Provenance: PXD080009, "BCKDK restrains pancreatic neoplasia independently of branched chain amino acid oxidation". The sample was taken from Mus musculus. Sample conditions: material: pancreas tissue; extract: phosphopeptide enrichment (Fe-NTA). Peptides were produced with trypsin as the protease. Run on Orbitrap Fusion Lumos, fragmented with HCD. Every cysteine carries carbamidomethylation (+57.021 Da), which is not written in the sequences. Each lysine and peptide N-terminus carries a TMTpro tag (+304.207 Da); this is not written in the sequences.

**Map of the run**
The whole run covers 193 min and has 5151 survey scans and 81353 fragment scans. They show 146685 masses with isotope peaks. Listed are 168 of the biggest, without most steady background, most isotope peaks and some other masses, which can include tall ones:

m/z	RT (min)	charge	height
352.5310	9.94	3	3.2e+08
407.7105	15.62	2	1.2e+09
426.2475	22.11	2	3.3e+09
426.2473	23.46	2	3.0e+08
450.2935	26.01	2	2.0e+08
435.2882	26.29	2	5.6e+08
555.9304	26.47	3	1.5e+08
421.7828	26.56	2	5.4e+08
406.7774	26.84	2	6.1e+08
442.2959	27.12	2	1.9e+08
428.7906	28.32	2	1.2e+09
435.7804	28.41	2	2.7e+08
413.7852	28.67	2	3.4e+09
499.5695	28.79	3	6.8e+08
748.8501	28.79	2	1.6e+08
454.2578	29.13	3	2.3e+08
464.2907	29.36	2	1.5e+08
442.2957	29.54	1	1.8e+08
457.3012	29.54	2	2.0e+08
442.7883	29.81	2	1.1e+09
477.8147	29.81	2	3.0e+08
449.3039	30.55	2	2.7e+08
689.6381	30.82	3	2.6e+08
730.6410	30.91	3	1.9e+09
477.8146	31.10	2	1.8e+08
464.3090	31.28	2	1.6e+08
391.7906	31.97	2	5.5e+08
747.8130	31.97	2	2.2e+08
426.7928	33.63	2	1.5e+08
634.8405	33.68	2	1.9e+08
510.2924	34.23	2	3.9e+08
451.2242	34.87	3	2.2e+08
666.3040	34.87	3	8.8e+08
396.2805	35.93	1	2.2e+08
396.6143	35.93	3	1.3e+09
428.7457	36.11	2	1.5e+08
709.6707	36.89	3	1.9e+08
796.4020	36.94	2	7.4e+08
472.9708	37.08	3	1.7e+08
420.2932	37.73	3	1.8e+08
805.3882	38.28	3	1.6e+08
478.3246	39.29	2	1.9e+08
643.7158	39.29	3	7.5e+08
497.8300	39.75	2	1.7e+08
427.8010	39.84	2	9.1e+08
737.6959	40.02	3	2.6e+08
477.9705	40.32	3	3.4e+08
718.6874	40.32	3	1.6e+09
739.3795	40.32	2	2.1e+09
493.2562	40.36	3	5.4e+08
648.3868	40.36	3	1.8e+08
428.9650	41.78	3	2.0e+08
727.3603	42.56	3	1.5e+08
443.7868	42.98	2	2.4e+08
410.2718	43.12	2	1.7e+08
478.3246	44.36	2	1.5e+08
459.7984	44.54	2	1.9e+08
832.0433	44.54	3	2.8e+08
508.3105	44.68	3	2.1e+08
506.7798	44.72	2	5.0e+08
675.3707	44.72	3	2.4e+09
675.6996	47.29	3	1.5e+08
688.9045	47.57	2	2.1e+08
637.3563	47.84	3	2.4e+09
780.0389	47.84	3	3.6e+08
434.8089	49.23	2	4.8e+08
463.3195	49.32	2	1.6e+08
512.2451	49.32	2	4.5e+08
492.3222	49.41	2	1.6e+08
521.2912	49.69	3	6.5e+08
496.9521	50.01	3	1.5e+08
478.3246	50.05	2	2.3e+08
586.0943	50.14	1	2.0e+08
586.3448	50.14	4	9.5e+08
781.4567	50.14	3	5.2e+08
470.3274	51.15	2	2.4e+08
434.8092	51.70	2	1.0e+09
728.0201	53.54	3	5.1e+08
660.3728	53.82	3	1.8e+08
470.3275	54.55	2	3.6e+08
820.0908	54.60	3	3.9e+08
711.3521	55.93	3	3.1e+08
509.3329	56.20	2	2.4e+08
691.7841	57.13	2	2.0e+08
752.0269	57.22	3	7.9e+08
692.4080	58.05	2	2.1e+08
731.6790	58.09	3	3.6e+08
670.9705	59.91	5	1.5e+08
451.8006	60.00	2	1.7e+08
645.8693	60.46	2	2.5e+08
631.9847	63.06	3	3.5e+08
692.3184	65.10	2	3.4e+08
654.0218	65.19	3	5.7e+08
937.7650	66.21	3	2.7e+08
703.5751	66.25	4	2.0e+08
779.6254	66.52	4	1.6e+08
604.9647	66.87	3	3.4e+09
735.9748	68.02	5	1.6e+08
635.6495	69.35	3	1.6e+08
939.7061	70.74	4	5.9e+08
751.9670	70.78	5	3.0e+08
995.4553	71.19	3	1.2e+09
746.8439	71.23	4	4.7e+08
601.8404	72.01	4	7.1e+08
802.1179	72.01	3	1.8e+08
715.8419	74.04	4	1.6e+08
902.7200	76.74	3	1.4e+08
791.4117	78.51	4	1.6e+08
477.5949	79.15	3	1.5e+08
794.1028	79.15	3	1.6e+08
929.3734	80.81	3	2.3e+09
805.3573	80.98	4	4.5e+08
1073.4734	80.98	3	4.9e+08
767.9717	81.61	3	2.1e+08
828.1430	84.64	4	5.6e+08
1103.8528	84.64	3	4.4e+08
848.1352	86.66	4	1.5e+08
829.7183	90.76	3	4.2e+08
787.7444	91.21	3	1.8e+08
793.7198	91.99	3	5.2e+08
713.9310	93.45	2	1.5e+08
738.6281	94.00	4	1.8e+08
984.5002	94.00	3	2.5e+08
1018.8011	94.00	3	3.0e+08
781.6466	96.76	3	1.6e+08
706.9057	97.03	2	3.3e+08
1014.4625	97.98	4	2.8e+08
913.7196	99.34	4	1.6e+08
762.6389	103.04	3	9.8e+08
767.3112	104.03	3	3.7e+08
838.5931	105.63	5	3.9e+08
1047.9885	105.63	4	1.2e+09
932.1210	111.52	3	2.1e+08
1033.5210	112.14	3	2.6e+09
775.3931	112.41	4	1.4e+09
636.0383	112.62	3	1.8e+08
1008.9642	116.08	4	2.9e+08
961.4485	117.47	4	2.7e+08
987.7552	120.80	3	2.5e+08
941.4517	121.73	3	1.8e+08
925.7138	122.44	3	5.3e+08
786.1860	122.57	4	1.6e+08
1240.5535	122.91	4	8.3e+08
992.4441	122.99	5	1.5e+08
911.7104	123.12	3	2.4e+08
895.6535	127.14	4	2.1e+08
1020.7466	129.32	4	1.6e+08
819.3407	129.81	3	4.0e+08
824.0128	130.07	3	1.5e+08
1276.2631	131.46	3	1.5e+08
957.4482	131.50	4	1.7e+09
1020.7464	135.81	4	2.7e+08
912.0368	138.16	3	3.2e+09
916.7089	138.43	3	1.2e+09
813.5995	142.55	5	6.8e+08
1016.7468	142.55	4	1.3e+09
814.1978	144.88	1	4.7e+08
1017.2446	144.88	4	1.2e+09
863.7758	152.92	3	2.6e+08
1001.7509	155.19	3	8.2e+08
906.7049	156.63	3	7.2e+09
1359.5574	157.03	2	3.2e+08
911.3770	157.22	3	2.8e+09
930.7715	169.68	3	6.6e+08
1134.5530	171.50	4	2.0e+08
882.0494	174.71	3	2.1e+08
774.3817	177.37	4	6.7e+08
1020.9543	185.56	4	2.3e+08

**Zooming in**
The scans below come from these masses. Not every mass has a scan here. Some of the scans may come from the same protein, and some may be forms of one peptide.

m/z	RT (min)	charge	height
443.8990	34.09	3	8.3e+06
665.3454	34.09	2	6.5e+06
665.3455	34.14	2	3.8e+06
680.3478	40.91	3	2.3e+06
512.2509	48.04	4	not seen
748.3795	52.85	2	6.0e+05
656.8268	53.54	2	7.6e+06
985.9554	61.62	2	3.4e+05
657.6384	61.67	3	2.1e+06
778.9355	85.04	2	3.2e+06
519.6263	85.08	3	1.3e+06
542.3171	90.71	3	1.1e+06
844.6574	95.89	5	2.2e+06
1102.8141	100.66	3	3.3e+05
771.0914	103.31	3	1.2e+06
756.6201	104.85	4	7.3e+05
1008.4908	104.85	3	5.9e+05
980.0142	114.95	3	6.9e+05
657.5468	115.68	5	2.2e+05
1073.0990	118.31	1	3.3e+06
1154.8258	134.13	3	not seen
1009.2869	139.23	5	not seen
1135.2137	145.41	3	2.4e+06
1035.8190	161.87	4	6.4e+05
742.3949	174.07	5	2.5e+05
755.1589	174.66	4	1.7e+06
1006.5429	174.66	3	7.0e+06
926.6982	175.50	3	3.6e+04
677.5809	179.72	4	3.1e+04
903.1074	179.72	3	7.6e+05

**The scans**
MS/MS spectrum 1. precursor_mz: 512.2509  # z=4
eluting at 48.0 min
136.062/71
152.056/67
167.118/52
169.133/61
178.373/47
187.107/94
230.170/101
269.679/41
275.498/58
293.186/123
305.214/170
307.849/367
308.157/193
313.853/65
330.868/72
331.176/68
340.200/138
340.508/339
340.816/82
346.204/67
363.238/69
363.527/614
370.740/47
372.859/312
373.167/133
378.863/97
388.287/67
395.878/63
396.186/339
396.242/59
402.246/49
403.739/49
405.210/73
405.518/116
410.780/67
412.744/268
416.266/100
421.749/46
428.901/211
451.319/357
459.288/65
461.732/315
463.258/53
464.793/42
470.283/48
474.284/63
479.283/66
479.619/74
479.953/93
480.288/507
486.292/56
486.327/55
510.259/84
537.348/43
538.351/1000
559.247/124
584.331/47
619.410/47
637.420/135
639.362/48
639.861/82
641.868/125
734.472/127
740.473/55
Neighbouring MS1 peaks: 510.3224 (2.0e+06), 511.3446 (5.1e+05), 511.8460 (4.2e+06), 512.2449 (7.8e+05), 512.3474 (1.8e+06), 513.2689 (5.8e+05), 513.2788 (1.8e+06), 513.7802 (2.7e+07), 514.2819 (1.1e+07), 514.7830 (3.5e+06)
Annotated peaks: y1 +K (451.319), y2 +S (538.351), y2^2 (269.679), y3 +V (637.420), y4 +P (734.472), y5^2 +P (416.266), y6^2 +P (464.793), y3-18 (619.410), b6-98^2 (559.247), whole tag (305.214)
Peptide matches:
1. S[Phospho]RS[Phospho]RS[Phospho]PPPVSK (prob. 95%)

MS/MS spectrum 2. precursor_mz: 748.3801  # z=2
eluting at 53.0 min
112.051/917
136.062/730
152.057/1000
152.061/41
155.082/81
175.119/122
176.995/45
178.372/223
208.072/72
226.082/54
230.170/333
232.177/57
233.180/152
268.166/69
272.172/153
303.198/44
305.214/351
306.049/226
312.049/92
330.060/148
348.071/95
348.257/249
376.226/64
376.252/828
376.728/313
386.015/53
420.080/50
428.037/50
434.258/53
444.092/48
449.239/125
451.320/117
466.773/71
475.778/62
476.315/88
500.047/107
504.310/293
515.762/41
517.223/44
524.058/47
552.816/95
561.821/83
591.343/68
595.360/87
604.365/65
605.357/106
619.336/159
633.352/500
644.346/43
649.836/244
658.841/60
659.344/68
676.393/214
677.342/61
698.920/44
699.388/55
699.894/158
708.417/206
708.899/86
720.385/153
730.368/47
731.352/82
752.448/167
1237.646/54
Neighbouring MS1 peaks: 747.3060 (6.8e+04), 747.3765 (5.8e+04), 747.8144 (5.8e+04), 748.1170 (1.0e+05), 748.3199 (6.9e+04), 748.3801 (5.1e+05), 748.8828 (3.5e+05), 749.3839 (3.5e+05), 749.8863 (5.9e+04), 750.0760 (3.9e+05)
Annotated peaks: -
Peptide matches: unknown

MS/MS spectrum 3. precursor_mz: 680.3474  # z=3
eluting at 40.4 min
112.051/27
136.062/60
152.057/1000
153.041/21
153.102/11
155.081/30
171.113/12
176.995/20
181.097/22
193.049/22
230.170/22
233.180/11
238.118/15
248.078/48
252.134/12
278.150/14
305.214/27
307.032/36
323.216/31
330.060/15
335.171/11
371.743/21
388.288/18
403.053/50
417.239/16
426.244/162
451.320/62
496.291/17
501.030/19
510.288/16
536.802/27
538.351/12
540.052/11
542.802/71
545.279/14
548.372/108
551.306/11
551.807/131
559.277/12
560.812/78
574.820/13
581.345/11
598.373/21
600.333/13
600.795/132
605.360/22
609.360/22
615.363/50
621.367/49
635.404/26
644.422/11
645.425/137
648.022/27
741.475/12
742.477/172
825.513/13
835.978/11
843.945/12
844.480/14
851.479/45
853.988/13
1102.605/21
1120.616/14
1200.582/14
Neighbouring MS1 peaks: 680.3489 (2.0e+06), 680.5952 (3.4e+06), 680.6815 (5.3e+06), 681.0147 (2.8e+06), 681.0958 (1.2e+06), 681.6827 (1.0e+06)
Annotated peaks: -
Peptide matches: no reliable match

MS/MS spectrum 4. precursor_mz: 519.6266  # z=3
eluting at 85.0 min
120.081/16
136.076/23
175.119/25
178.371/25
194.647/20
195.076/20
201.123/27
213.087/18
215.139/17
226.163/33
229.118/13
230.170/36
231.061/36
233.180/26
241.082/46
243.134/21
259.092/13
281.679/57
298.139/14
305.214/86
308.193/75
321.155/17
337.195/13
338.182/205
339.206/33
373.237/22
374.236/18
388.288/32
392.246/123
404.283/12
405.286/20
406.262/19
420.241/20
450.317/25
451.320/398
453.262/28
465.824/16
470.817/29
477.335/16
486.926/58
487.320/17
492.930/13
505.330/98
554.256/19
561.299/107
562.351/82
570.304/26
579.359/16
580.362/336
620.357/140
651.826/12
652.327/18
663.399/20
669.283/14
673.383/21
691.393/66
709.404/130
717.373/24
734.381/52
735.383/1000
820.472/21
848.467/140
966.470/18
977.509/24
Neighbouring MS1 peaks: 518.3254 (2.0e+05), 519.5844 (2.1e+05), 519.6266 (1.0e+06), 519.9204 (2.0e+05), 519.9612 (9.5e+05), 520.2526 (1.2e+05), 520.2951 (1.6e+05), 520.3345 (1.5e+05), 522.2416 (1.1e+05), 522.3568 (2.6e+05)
Annotated peaks: y1 +K (451.320), y1^2 (226.163), y2 +E (580.362), y3 +E (709.404), b1 +S (392.246), b2 +I (505.330), b3 +D (620.357), b4 +D (735.383), b5 +L (848.467), b6 +E (977.509), y2-18 (562.351), y2-18^2 (281.679), y3-18 (691.393), b2-18 (487.320), b4-18 (717.373), a2 (477.335), a5 (820.472), internal ID-28 (201.123), internal LE-28 (215.139), internal ID (229.118), internal DD (231.061), internal EE-18 (241.082), internal LE (243.134), internal EE (259.092), whole tag (305.214)
Peptide matches:
1. SIDDLEEK (prob. 99%)

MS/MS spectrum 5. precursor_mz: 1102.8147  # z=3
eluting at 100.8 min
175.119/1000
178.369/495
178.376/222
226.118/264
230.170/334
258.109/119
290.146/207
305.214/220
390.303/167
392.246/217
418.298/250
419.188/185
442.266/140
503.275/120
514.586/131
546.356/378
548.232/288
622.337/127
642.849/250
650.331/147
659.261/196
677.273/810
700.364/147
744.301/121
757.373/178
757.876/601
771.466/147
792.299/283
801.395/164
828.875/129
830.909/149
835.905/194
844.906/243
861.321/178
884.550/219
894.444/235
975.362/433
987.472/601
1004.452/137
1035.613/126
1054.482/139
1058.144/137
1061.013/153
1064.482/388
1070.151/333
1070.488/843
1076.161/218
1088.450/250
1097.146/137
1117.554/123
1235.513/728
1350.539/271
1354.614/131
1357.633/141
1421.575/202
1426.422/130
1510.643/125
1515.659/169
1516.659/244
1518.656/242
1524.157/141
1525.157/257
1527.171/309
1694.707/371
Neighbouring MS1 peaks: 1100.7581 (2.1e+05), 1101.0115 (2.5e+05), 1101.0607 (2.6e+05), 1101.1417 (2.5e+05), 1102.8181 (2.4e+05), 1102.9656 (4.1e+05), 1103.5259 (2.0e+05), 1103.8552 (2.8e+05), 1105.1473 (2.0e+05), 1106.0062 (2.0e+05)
Annotated peaks: y1 +R (175.119), y2 +D (290.146), y3 +E (419.188), y4 +E (548.232), y5 +E (677.273), y6 +D (792.299), b1 +S (392.246), b3 +EE (650.331), b6^2 +SKD (642.849), b7^2 +D (700.364), b8^2 +D (757.876), b9^2 +S (801.395), b10^2 +S (844.906), b11^2 +V (894.444), b13^2 +AD (987.472), b14^2 +F (1061.013), b15^2 +L (1117.554), y5-18 (659.261), y7-98 (861.321), y8-98 (975.362), y9-98 (1088.450), y10-98 (1235.513), y11-98 (1350.539), y12-98 (1421.575), y15-98 (1694.707), b2-18 (503.275), b10-18^2 (835.905), a3 (622.337), precursor-98^3 (1070.151), precursor-17^3 (1097.146), whole tag (305.214), precursor-98^3 isotope (1070.488)
Peptide matches:
1. SEESKDDDSSVADFLNS[Phospho]DEEEDR (prob. 99%)

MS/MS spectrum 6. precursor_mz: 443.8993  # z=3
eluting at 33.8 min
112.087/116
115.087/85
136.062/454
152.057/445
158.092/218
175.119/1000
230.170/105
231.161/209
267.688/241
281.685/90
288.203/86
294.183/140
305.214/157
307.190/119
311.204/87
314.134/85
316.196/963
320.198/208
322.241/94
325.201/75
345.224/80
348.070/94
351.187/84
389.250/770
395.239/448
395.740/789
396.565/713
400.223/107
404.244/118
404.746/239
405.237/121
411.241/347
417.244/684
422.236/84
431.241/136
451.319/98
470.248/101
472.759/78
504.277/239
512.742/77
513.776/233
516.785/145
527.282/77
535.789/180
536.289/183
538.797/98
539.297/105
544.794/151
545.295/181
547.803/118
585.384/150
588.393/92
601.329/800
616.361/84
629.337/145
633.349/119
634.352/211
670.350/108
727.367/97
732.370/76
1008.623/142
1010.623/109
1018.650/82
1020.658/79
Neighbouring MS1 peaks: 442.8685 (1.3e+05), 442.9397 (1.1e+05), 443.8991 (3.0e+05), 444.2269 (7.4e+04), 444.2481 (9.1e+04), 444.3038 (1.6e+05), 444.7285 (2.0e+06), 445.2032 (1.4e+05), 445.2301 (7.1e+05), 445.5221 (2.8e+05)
Annotated peaks: y1 +R (175.119), y2 +L (288.203), y3 +T (389.250), y4 +D (504.277), y5 +P (601.329), b1^2 +R (231.161), b2^2 +T (281.685), y1-17 (158.092), y6-98 (670.350), b3-98^2 (316.196), b5-98^2 (422.236), b6-98^2 (472.759), b6-18^2 (512.742), precursor-98^3 (411.241), internal PDT (314.134), R-17 immonium (112.087), whole tag (305.214)
Peptide matches:
1. RTS[Phospho]PDTLR (prob. 98%)

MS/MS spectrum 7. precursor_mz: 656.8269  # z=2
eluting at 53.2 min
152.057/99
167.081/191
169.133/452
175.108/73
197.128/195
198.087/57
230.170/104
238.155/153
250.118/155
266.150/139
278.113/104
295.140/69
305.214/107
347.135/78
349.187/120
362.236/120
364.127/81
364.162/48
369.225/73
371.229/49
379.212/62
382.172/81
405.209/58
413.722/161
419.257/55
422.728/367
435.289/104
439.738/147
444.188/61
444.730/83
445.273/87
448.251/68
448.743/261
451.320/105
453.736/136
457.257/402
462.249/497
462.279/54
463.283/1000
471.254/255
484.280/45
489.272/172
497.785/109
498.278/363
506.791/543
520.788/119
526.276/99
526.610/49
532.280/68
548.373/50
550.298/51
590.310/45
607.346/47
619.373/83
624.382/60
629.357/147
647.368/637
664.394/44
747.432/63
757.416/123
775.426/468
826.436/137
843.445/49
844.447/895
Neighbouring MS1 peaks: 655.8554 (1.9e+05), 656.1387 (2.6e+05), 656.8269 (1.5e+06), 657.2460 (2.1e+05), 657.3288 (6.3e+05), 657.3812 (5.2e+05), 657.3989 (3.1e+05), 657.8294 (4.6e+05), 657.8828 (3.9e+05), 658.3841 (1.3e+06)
Annotated peaks: y2 +VG (175.108), y4 +PV (371.229), b1 +G (362.236), b2 +T (463.283), b4 +PS (647.368), b5 +Q (775.426), b2-18 (445.273), b4-18 (629.357), b5-18 (757.416), b6-98 (844.447), a2 (435.289), a4 (619.373), a5 (747.432), internal S[Phospho]PV (364.127), whole tag (305.214)
Peptide matches:
1. GTPSQS[Phospho]PVVG (prob. 99%)

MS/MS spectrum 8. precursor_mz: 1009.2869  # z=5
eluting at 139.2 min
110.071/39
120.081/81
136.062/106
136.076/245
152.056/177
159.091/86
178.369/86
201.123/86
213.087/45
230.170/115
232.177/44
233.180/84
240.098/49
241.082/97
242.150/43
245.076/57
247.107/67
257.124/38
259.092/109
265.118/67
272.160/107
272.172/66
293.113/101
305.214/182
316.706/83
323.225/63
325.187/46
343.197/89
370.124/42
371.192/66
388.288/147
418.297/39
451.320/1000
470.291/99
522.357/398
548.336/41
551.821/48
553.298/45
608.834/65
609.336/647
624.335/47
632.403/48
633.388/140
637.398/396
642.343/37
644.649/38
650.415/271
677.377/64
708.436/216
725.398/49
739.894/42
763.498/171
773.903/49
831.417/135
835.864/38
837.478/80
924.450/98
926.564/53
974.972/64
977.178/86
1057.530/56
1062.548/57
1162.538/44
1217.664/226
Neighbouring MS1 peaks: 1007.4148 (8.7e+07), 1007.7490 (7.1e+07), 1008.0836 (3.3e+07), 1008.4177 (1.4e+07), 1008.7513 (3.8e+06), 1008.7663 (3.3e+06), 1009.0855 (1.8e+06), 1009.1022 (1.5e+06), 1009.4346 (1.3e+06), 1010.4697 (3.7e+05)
Annotated peaks: y1 +K (451.320), y2 +A (522.357), y3 +Q (650.415), y4 +I (763.498), y5 +Y (926.564), b3^2 +SKD (470.291), b4^2 +Y (551.821), b5 +D (1217.664), b5^2 (609.336), y3-18 (632.403), y3-17 (633.388), b8-98^2 (773.903), b9-98^2 (831.417), b11-98^2 (924.450), b12-98^2 (974.972), b15-98^2 (1162.538), internal DP (213.087), internal LQ (242.150), internal ED (245.076), internal QQ (257.124), internal ELQ (371.192), internal KD (548.336), internal DKE (677.377), F immonium (120.081), Y immonium (136.076), whole tag (305.214)
Peptide matches:
1. SKDYDPYS[Phospho]DGETCSQGSEDNFDKELQQYIQAK (prob. 90%)

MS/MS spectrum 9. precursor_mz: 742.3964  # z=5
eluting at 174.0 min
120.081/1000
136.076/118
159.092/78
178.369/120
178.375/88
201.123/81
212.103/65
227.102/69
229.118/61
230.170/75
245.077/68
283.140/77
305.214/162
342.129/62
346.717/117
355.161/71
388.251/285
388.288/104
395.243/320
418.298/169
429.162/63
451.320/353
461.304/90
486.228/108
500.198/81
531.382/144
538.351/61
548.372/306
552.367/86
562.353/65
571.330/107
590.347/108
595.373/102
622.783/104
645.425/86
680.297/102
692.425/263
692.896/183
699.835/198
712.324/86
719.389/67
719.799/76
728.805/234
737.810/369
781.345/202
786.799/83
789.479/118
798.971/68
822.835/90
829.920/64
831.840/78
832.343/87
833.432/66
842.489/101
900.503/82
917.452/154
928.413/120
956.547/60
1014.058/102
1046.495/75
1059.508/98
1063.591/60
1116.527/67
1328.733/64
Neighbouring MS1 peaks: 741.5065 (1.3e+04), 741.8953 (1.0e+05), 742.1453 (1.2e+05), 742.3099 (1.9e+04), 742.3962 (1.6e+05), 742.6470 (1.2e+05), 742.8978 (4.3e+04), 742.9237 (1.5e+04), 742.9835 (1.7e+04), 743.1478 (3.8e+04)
Annotated peaks: y1 +K (451.320), y2 +S (538.351), y3 +G (595.373), y4 +P (692.425), y4^2 (346.717), y5 +P (789.479), y5^2 (395.243), y9^2 (571.330), y11^2 +SR (692.896), y13^2 +LV (798.971), y14^2 +S (842.489), y16^2 +LD (956.547), y17^2 +D (1014.058), y18^2 +V (1063.591), b1 +T[Phospho] (486.228), b3 +PE (712.324), b6 +SFL (1059.508), b7 +G (1116.527), b4-18 (781.345), b5-18 (928.413), internal SL (201.123), internal PN (212.103), internal PE (227.102), internal DL (229.118), internal PNA (283.140), F immonium (120.081), whole tag (305.214)
Peptide matches:
1. T[Phospho]PESFLGPNAALVDLDSLVSRPGPTPPGSK (prob. 99%)

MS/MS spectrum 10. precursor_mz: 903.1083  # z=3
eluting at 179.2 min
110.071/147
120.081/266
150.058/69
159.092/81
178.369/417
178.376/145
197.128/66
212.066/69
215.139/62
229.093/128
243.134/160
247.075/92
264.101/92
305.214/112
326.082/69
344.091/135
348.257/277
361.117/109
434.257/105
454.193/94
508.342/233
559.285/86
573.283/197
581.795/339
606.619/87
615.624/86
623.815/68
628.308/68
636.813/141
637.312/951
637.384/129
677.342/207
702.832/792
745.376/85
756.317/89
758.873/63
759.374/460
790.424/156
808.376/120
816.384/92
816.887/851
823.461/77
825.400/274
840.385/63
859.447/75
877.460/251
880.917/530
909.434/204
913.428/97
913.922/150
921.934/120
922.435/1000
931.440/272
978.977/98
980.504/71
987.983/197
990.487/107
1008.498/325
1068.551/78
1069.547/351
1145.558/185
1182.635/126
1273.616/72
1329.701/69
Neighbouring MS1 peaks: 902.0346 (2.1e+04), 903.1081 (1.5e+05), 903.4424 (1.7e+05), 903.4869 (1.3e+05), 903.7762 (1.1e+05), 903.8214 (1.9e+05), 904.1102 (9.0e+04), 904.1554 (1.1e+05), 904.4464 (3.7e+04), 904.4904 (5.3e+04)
Annotated peaks: y1 +M (150.058), y2 +N (264.101), b1 +E (434.257), b3 +EN (677.342), b4 +L (790.424), b5 +S (877.460), b6 +M (1008.498), b7 +H (1145.558), b7^2 (573.283), b8 +Q (1273.616), b8^2 (637.312), b9^2 +M (702.832), b10^2 +L (759.374), b11^2 +D (816.887), b12^2 +Q (880.917), b13^2 +T (931.440), b14^2 +L (987.983), y2-17 (247.075), y3-17 (361.117), b5-18 (859.447), b6-18 (990.487), b8-18^2 (628.308), b11-17^2 (808.376), b13-18^2 (922.435), b14-18^2 (978.977), a6 (980.504), internal TL-18 (197.128), internal TL (215.139), internal NN (229.093), internal LE (243.134), H immonium (110.071), whole tag (305.214)
Peptide matches:
1. EENLSMHQMLDQTLLELNNM (prob. 99%)

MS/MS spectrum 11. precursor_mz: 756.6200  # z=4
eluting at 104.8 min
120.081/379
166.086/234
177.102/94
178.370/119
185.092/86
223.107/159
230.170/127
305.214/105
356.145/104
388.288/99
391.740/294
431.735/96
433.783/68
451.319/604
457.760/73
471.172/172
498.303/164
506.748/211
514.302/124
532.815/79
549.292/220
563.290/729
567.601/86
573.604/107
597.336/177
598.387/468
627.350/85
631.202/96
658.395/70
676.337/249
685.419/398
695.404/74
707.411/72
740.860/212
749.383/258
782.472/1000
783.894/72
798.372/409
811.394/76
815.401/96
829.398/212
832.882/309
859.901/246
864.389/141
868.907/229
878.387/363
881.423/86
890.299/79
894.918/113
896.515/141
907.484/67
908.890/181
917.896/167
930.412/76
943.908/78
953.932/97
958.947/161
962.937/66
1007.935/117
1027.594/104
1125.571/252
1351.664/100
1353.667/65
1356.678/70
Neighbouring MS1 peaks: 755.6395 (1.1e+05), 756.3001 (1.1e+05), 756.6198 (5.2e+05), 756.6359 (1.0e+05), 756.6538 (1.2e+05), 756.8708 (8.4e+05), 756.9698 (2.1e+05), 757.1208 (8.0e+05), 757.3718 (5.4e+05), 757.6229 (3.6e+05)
Annotated peaks: y1 +K (451.319), y2 +F (598.387), y3 +S (685.419), y4 +P (782.472), y4^2 (391.740), y5 +N (896.515), b5^2 (506.748), b6 +L (1125.571), b6^2 (563.290), b8 +PE (1351.664), b8^2 (676.337), b9^2 +E (740.860), b10^2 +D (798.372), b11^2 +C (878.387), b12^2 +M (943.908), b13^2 +Q (1007.935), b3-98 (658.395), b5-98^2 (457.760), b6-98 (1027.594), b6-98^2 (514.302), b8-98^2 (627.350), b10-98^2 (749.383), b11-98^2 (829.398), b12-98^2 (894.918), b13-98^2 (958.947), internal PS (185.092), internal PEE (356.145), internal PEED (471.172), internal PEEDC (631.202), F immonium (120.081), whole tag (305.214)
Peptide matches:
1. RQS[Phospho]QQLPEEDCMQLNPSFK (prob. 99%)

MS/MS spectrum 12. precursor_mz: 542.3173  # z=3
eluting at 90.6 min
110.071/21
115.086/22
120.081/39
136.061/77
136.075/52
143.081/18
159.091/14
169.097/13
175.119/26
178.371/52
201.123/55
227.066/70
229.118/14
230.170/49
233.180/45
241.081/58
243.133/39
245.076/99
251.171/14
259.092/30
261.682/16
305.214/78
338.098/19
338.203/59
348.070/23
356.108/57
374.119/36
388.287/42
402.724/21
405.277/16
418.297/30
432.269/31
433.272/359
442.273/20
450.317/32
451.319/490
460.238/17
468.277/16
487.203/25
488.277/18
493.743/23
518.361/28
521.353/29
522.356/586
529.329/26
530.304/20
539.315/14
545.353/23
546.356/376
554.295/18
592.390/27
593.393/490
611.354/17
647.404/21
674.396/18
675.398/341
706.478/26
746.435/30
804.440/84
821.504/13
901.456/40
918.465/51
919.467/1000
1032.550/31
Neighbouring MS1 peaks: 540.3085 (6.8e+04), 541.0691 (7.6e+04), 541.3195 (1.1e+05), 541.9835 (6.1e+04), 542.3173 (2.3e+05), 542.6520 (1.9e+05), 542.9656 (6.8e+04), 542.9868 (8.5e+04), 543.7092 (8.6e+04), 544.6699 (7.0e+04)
Annotated peaks: y1 +K (451.319), y2 +A (522.356), y2^2 (261.682), y3 +A (593.393), y4 +I (706.478), y5 +D (821.504), b1 +Q (433.272), b2 +L (546.356), b3 +E (675.398), b4 +E (804.440), b5 +D (919.467), b6 +I (1032.550), b2-17 (529.329), b5-18 (901.456), a1 (405.277), a2 (518.361), a3 (647.404), internal AA-28 (115.086), internal AA (143.081), internal DI-28 (201.123), internal ED-18 (227.066), internal DI (229.118), internal EE-18 (241.081), internal LE (243.133), internal ED (245.076), internal EE (259.092), internal EED-18 (356.108), internal EED (374.119), internal LEED (487.203), whole tag (305.214)
Peptide matches:
1. QLEEDIAAK (prob. 99%)

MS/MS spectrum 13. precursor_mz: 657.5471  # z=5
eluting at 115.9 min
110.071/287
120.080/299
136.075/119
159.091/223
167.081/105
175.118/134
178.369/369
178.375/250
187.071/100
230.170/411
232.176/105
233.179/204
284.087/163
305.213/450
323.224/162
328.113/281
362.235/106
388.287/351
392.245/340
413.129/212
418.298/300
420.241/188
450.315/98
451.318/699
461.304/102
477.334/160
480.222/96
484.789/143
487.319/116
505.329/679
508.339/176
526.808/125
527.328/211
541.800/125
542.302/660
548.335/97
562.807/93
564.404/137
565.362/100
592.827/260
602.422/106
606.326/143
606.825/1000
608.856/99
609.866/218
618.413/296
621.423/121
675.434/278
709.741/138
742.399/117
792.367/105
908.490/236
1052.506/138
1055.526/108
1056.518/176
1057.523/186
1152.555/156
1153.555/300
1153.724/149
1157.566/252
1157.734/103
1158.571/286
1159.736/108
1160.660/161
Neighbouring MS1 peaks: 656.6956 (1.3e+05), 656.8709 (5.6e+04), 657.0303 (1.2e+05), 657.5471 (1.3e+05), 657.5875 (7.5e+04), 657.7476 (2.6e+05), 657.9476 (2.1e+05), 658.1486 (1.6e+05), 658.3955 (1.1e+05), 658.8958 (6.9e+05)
Annotated peaks: y1 +R (175.118), y5 (527.328), b1 +S (392.245), b2 +L (505.329), b3 +L (618.413), b4 +G (675.434), y9-98 (908.490), b2-18 (487.319), a2 (477.334), H immonium (110.071), whole tag (305.213)
Peptide matches:
1. SLLGES[Phospho]APALHLNKGTPSQS[Phospho]PVVGR (prob. 55%)
2. SLLGESAPALHLNKGT[Phospho]PSQS[Phospho]PVVGR (prob. 20%)
3. SLLGES[Phospho]APALHLNKGTPS[Phospho]QSPVVGR (prob. 10%)
The site of the modification is ambiguous.

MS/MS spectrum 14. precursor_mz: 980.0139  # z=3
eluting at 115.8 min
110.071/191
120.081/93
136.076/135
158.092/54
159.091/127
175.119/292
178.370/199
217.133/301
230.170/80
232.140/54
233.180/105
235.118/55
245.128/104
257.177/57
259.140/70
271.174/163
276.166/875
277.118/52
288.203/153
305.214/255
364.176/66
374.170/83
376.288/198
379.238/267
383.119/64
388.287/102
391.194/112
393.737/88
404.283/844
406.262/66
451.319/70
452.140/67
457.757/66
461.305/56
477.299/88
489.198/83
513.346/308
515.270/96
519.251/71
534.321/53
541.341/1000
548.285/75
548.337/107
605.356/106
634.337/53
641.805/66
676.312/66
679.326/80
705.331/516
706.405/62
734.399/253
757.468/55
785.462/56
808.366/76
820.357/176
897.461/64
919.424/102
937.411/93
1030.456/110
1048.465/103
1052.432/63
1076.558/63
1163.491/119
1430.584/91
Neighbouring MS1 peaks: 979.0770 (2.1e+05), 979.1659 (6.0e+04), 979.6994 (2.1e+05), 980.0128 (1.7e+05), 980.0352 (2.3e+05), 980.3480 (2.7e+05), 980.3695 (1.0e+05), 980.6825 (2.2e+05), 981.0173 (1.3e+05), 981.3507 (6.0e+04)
Annotated peaks: y1 +R (175.119), y2 +I (288.203), y4 +ME (548.285), y5 +M (679.326), y6 +E (808.366), y7 +E (937.411), y8 +D (1052.432), b1 +T (406.262), b2 +A (477.299), b3 +A (548.337), b4 +G (605.356), b5 +E (734.399), b6 +Y (897.461), y1-17 (158.092), y2-17 (271.174), a5 (706.405), Y immonium (136.076), whole tag (305.214)
Peptide matches:
1. TAAGEYDS[Phospho]DS[Phospho]ES[Phospho]EDEEMMEIR (prob. 85%)

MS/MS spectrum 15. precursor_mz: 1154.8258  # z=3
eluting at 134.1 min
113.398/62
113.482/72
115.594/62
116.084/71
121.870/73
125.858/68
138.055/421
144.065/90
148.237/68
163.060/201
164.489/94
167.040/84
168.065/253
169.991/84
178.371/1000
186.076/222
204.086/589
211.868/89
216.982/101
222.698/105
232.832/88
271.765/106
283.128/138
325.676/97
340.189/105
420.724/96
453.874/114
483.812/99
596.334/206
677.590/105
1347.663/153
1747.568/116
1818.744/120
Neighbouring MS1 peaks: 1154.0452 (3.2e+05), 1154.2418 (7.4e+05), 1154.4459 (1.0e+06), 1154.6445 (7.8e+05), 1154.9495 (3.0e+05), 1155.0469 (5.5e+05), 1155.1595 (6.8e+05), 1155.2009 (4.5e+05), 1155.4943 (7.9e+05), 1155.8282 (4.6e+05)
Annotated peaks: -
Peptide matches: no reliable match

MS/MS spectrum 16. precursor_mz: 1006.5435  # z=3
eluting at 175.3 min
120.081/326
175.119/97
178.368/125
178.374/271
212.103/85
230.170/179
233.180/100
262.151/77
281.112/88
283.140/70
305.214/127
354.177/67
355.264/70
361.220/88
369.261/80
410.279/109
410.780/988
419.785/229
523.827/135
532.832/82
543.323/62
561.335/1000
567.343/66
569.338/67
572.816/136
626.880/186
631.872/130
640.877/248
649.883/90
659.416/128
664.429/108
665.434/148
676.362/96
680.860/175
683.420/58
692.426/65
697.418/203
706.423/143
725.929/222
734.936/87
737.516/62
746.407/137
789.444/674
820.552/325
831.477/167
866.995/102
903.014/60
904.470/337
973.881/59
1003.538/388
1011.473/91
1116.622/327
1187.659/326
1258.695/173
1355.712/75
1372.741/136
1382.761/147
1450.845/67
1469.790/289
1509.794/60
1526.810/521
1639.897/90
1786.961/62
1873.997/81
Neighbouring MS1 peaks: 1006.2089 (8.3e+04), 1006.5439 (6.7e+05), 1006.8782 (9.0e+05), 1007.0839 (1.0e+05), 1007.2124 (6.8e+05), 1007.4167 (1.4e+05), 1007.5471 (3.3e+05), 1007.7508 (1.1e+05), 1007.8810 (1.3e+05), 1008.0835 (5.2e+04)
Annotated peaks: y1 +R (175.119), y2 +S (262.151), y3 +V (361.220), y5 +SL (561.335), y6 +D (676.362), y7 +L (789.444), y8 +D (904.470), y9 +V (1003.538), y10 +L (1116.622), y11 +A (1187.659), y12 +A (1258.695), y13 +N (1372.741), y14 +P (1469.790), y15 +G (1526.810), y16 +L (1639.897), y17 +F (1786.961), y18 +S (1873.997), b1 +K (737.516), b1^2 (369.261), b4^2 +T[Phospho]PE (572.816), b7^2 +SFL (746.407), y5-18 (543.323), y13-17 (1355.712), y15-17 (1509.794), b2-98 (820.552), b2-98^2 (410.780), b4-98^2 (523.827), b5-98^2 (567.343), b6-98^2 (640.877), b6-18^2 (680.860), b7-98^2 (697.418), b8-98 (1450.845), b8-98^2 (725.929), b10-98^2 (831.477), b11-98^2 (866.995), precursor-98^3 (973.881), internal PN (212.103), internal PNA (283.140), internal PNAA (354.177), F immonium (120.081), whole tag (305.214)
Peptide matches:
1. KT[Phospho]PESFLGPNAALVDLDSLVSR (prob. 99%)

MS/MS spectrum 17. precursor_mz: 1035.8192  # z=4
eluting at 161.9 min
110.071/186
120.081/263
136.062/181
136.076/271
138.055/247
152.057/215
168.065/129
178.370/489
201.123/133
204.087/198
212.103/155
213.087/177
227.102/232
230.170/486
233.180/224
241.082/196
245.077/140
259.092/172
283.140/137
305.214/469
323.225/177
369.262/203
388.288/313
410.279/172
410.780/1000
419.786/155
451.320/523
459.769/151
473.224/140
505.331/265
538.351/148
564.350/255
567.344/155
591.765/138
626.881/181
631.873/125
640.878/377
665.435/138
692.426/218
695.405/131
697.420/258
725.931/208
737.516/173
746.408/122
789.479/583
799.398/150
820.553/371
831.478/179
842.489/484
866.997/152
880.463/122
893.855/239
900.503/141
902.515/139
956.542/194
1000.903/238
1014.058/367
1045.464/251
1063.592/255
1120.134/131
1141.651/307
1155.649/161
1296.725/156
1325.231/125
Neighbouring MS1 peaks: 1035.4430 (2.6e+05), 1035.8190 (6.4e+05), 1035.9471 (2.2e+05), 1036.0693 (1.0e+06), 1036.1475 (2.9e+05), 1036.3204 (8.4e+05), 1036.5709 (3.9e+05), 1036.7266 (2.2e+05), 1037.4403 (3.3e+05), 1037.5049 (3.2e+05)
Against scan 9, the neutral mass is about 432.30 Da heavier. The peaks in common include scan 9's y1, y2, y4, y5, y14^2, y16^2, y17^2 and y18^2.
Annotated peaks: y1 +K (451.320), y2 +S (538.351), y4 +PG (692.426), y5 +P (789.479), y9 (1141.651), y14^2 (842.489), y16^2 +LD (956.542), y17^2 +D (1014.058), y18^2 +V (1063.592), y19^2 +L (1120.134), y20^2 +A (1155.649), y23^2 +PNA (1296.725), y24^2 +G (1325.231), b1 +K (737.516), b1^2 (369.262), b2^2 +T[Phospho] (459.769), b7^2 (746.408), b10^2 +GPN (880.463), b2-98 (820.553), b2-98^2 (410.780), b5-98^2 (567.344), b6-98^2 (640.878), b7-98^2 (697.420), b8-98^2 (725.931), b10-98^2 (831.478), b11-98^2 (866.997), b12-98^2 (902.515), internal SL (201.123), internal PN (212.103), internal PE (227.102), internal PNA (283.140), F immonium (120.081), whole tag (305.214)
Peptide matches:
1. KT[Phospho]PESFLGPNAALVDLDSLVSRPGPTPPGSK (prob. 98%)

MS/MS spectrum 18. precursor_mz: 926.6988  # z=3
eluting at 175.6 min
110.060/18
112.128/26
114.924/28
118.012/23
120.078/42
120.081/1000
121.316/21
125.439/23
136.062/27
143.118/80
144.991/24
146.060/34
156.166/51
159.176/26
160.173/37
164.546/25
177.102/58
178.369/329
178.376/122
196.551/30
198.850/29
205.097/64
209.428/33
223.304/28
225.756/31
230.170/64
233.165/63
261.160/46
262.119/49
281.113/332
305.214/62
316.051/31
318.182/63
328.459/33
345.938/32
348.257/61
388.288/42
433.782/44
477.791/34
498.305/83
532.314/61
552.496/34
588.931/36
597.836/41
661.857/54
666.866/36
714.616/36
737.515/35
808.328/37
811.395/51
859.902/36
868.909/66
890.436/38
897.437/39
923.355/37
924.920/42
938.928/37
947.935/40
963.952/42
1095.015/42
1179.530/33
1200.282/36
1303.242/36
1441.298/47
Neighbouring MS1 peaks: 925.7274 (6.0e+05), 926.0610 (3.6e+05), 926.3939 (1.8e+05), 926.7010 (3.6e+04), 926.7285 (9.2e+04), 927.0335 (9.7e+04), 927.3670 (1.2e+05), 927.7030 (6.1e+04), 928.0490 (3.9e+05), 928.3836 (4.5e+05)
Annotated peaks: -
Peptide matches: no peptide assigned

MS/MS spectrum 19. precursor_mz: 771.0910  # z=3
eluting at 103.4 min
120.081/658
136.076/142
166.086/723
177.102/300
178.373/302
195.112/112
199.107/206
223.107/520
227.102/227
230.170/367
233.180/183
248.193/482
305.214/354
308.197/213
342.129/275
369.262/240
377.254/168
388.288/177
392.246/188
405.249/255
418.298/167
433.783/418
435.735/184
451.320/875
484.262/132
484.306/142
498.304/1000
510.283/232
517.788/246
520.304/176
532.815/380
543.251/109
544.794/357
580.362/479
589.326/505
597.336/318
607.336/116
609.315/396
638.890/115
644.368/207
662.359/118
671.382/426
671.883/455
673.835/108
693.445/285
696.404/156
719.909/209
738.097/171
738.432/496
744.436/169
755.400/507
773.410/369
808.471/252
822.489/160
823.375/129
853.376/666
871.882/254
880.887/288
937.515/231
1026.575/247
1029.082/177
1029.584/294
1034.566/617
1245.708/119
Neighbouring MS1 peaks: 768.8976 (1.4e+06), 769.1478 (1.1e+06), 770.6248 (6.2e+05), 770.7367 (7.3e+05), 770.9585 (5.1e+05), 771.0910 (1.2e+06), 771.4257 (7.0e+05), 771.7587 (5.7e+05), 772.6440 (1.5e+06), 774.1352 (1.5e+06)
Annotated peaks: y1 +K (451.320), y2 +E (580.362), y4 +LE (822.489), y5 +D (937.515), b1 +L (418.298), b6-98^2 (638.890), b7-98^2 (696.404), precursor-98^3 (738.432), whole tag (305.214)
Peptide matches:
1. LEKS[Phospho]IDDLEEK (prob. 90%)

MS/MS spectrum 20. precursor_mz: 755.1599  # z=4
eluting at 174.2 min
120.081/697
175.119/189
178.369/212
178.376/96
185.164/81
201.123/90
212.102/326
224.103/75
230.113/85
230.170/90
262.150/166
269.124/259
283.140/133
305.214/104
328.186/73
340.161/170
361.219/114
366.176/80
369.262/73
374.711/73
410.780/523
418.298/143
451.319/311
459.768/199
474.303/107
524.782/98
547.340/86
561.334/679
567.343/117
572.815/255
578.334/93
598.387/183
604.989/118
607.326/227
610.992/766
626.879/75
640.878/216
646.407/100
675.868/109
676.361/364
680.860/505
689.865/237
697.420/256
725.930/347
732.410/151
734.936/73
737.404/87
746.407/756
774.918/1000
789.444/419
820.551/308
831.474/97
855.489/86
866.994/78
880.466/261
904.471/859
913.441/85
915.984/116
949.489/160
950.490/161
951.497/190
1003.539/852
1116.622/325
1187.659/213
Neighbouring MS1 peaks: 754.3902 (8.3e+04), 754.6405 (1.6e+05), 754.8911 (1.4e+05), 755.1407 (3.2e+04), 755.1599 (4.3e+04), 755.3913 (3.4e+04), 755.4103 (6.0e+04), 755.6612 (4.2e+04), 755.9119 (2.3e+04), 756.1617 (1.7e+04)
The same neutral mass as scan 16, in a different charge state. Shared peaks include scan 16's y3, y5, y6, y7, y8, y9, y10 and y11.
Annotated peaks: y1 +R (175.119), y2 +S (262.150), y3 +V (361.219), y4 +L (474.303), y5 +S (561.334), y6 +D (676.361), y7 +L (789.444), y8 +D (904.471), y9 +V (1003.539), y10 +L (1116.622), y11 +A (1187.659), b1^2 +K (369.262), b2^2 +T[Phospho] (459.768), b4^2 +PE (572.815), b6^2 +SF (689.865), b7^2 +L (746.407), b8^2 +G (774.918), b10^2 +PN (880.466), b11^2 +A (915.984), b12^2 +A (951.497), b2-98 (820.551), b2-98^2 (410.780), b5-98^2 (567.343), b5-18^2 (607.326), b6-98^2 (640.878), b6-18^2 (680.860), b7-98^2 (697.420), b7-18^2 (737.404), b8-98^2 (725.930), b10-98^2 (831.474), b11-98^2 (866.994), internal SL (201.123), internal PN (212.102), internal GPN (269.124), internal PNA (283.140), internal LVD (328.186), internal GPNA (340.161), F immonium (120.081), whole tag (305.214)
Peptide matches:
1. KT[Phospho]PESFLGPNAALVDLDSLVSR (prob. 99%)

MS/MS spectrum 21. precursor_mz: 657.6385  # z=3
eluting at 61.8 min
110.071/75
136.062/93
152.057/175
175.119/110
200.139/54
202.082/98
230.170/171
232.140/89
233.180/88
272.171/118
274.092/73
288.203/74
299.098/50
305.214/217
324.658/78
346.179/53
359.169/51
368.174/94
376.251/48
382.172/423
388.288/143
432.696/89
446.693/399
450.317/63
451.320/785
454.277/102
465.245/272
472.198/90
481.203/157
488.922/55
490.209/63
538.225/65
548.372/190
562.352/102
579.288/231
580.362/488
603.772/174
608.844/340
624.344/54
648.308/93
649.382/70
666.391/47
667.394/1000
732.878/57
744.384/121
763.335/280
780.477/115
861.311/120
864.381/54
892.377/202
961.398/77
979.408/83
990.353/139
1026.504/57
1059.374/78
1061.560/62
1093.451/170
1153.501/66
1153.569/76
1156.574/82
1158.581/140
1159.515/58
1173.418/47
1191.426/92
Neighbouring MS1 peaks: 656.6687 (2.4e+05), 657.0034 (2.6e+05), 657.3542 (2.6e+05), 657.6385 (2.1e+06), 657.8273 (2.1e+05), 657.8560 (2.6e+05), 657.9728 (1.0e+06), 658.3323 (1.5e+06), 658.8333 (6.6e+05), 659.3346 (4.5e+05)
Annotated peaks: y1 +K (451.320), y2 +E (580.362), y3 +S (667.394), y4 +L (780.477), b1 +C (465.245), b2 +N (579.288), b4 +S[Phospho]D (861.311), b5 +E (990.353), b7 +SN (1191.426), y2-18 (562.352), y3-18 (649.382), b3-98 (648.308), b4-98 (763.335), b5-98 (892.377), b6-98 (979.408), b6-18 (1059.374), b7-98 (1093.451), b7-18 (1173.418), internal SN (202.082), whole tag (305.214)
Peptide matches:
1. CNS[Phospho]DESNLSEK (prob. 99%)

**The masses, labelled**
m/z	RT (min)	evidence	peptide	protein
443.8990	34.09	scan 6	RTS[Phospho]PDTLR	Srsf2
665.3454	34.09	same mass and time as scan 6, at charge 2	RTS[Phospho]PDTLR	Srsf2
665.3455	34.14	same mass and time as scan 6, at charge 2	RTS[Phospho]PDTLR	Srsf2
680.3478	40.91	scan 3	unassigned	-
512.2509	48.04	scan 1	S[Phospho]RS[Phospho]RS[Phospho]PPPVSK	Srsf2
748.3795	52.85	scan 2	unassigned	-
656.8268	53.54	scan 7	GTPSQS[Phospho]PVVG	Agfg1
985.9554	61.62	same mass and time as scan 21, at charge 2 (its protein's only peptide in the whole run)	CNS[Phospho]DESNLSEK	Bcl10 (rests on one peptide)
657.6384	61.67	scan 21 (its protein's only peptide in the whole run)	CNS[Phospho]DESNLSEK	Bcl10 (rests on one peptide)
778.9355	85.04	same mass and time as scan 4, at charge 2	SIDDLEEK	Tpm1
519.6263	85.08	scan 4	SIDDLEEK	Tpm1
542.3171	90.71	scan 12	QLEEDIAAK	Tpm1
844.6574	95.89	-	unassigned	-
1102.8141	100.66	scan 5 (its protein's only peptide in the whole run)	SEESKDDDSSVADFLNS[Phospho]DEEEDR	Znhit3 (rests on one peptide)
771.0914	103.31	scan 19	LEKS[Phospho]IDDLEEK	Tpm1
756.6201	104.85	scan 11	RQS[Phospho]QQLPEEDCMQLNPSFK	Plpp7
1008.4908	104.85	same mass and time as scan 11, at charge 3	RQS[Phospho]QQLPEEDCMQLNPSFK	Plpp7
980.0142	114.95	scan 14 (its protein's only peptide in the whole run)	TAAGEYDS[Phospho]DS[Phospho]ES[Phospho]EDEEMMEIR	Gtpbp4 (rests on one peptide)
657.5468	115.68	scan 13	SLLGES[Phospho]APALHLNKGTPSQS[Phospho]PVVGR (uncertain)	Agfg1, if the peptide is right
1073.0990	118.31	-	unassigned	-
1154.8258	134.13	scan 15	unassigned	-
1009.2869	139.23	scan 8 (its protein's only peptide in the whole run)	SKDYDPYS[Phospho]DGETCSQGSEDNFDKELQQYIQAK	Zc3h8 (rests on one peptide)
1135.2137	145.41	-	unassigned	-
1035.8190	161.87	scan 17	KT[Phospho]PESFLGPNAALVDLDSLVSRPGPTPPGSK	Epn1
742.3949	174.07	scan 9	T[Phospho]PESFLGPNAALVDLDSLVSRPGPTPPGSK	Epn1
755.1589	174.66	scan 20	KT[Phospho]PESFLGPNAALVDLDSLVSR	Epn1
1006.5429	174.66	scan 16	KT[Phospho]PESFLGPNAALVDLDSLVSR	Epn1
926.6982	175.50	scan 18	unassigned	-
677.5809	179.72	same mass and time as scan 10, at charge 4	EENLSMHQMLDQTLLELNNM	Tpm1
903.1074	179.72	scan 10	EENLSMHQMLDQTLLELNNM	Tpm1

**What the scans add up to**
- Scans 1 and 6: 2 peptides of Serine/arginine-rich splicing factor 2 (Srsf2, Q62093). These scans cover residues 24-31 and 187-197 of its 221 residues.
- Scans 4, 10, 12 and 19: 4 peptides of Tropomyosin 1, alpha (Tpm1, F8WID5). These scans cover residues 38-46, 291-301 and 307-326 of its 326 residues.
- Scans 9, 16, 17 and 20: 3 peptides of Epsin-1 (Epn1, Q80VP1). These scans cover residues 468-498 of its 575 residues.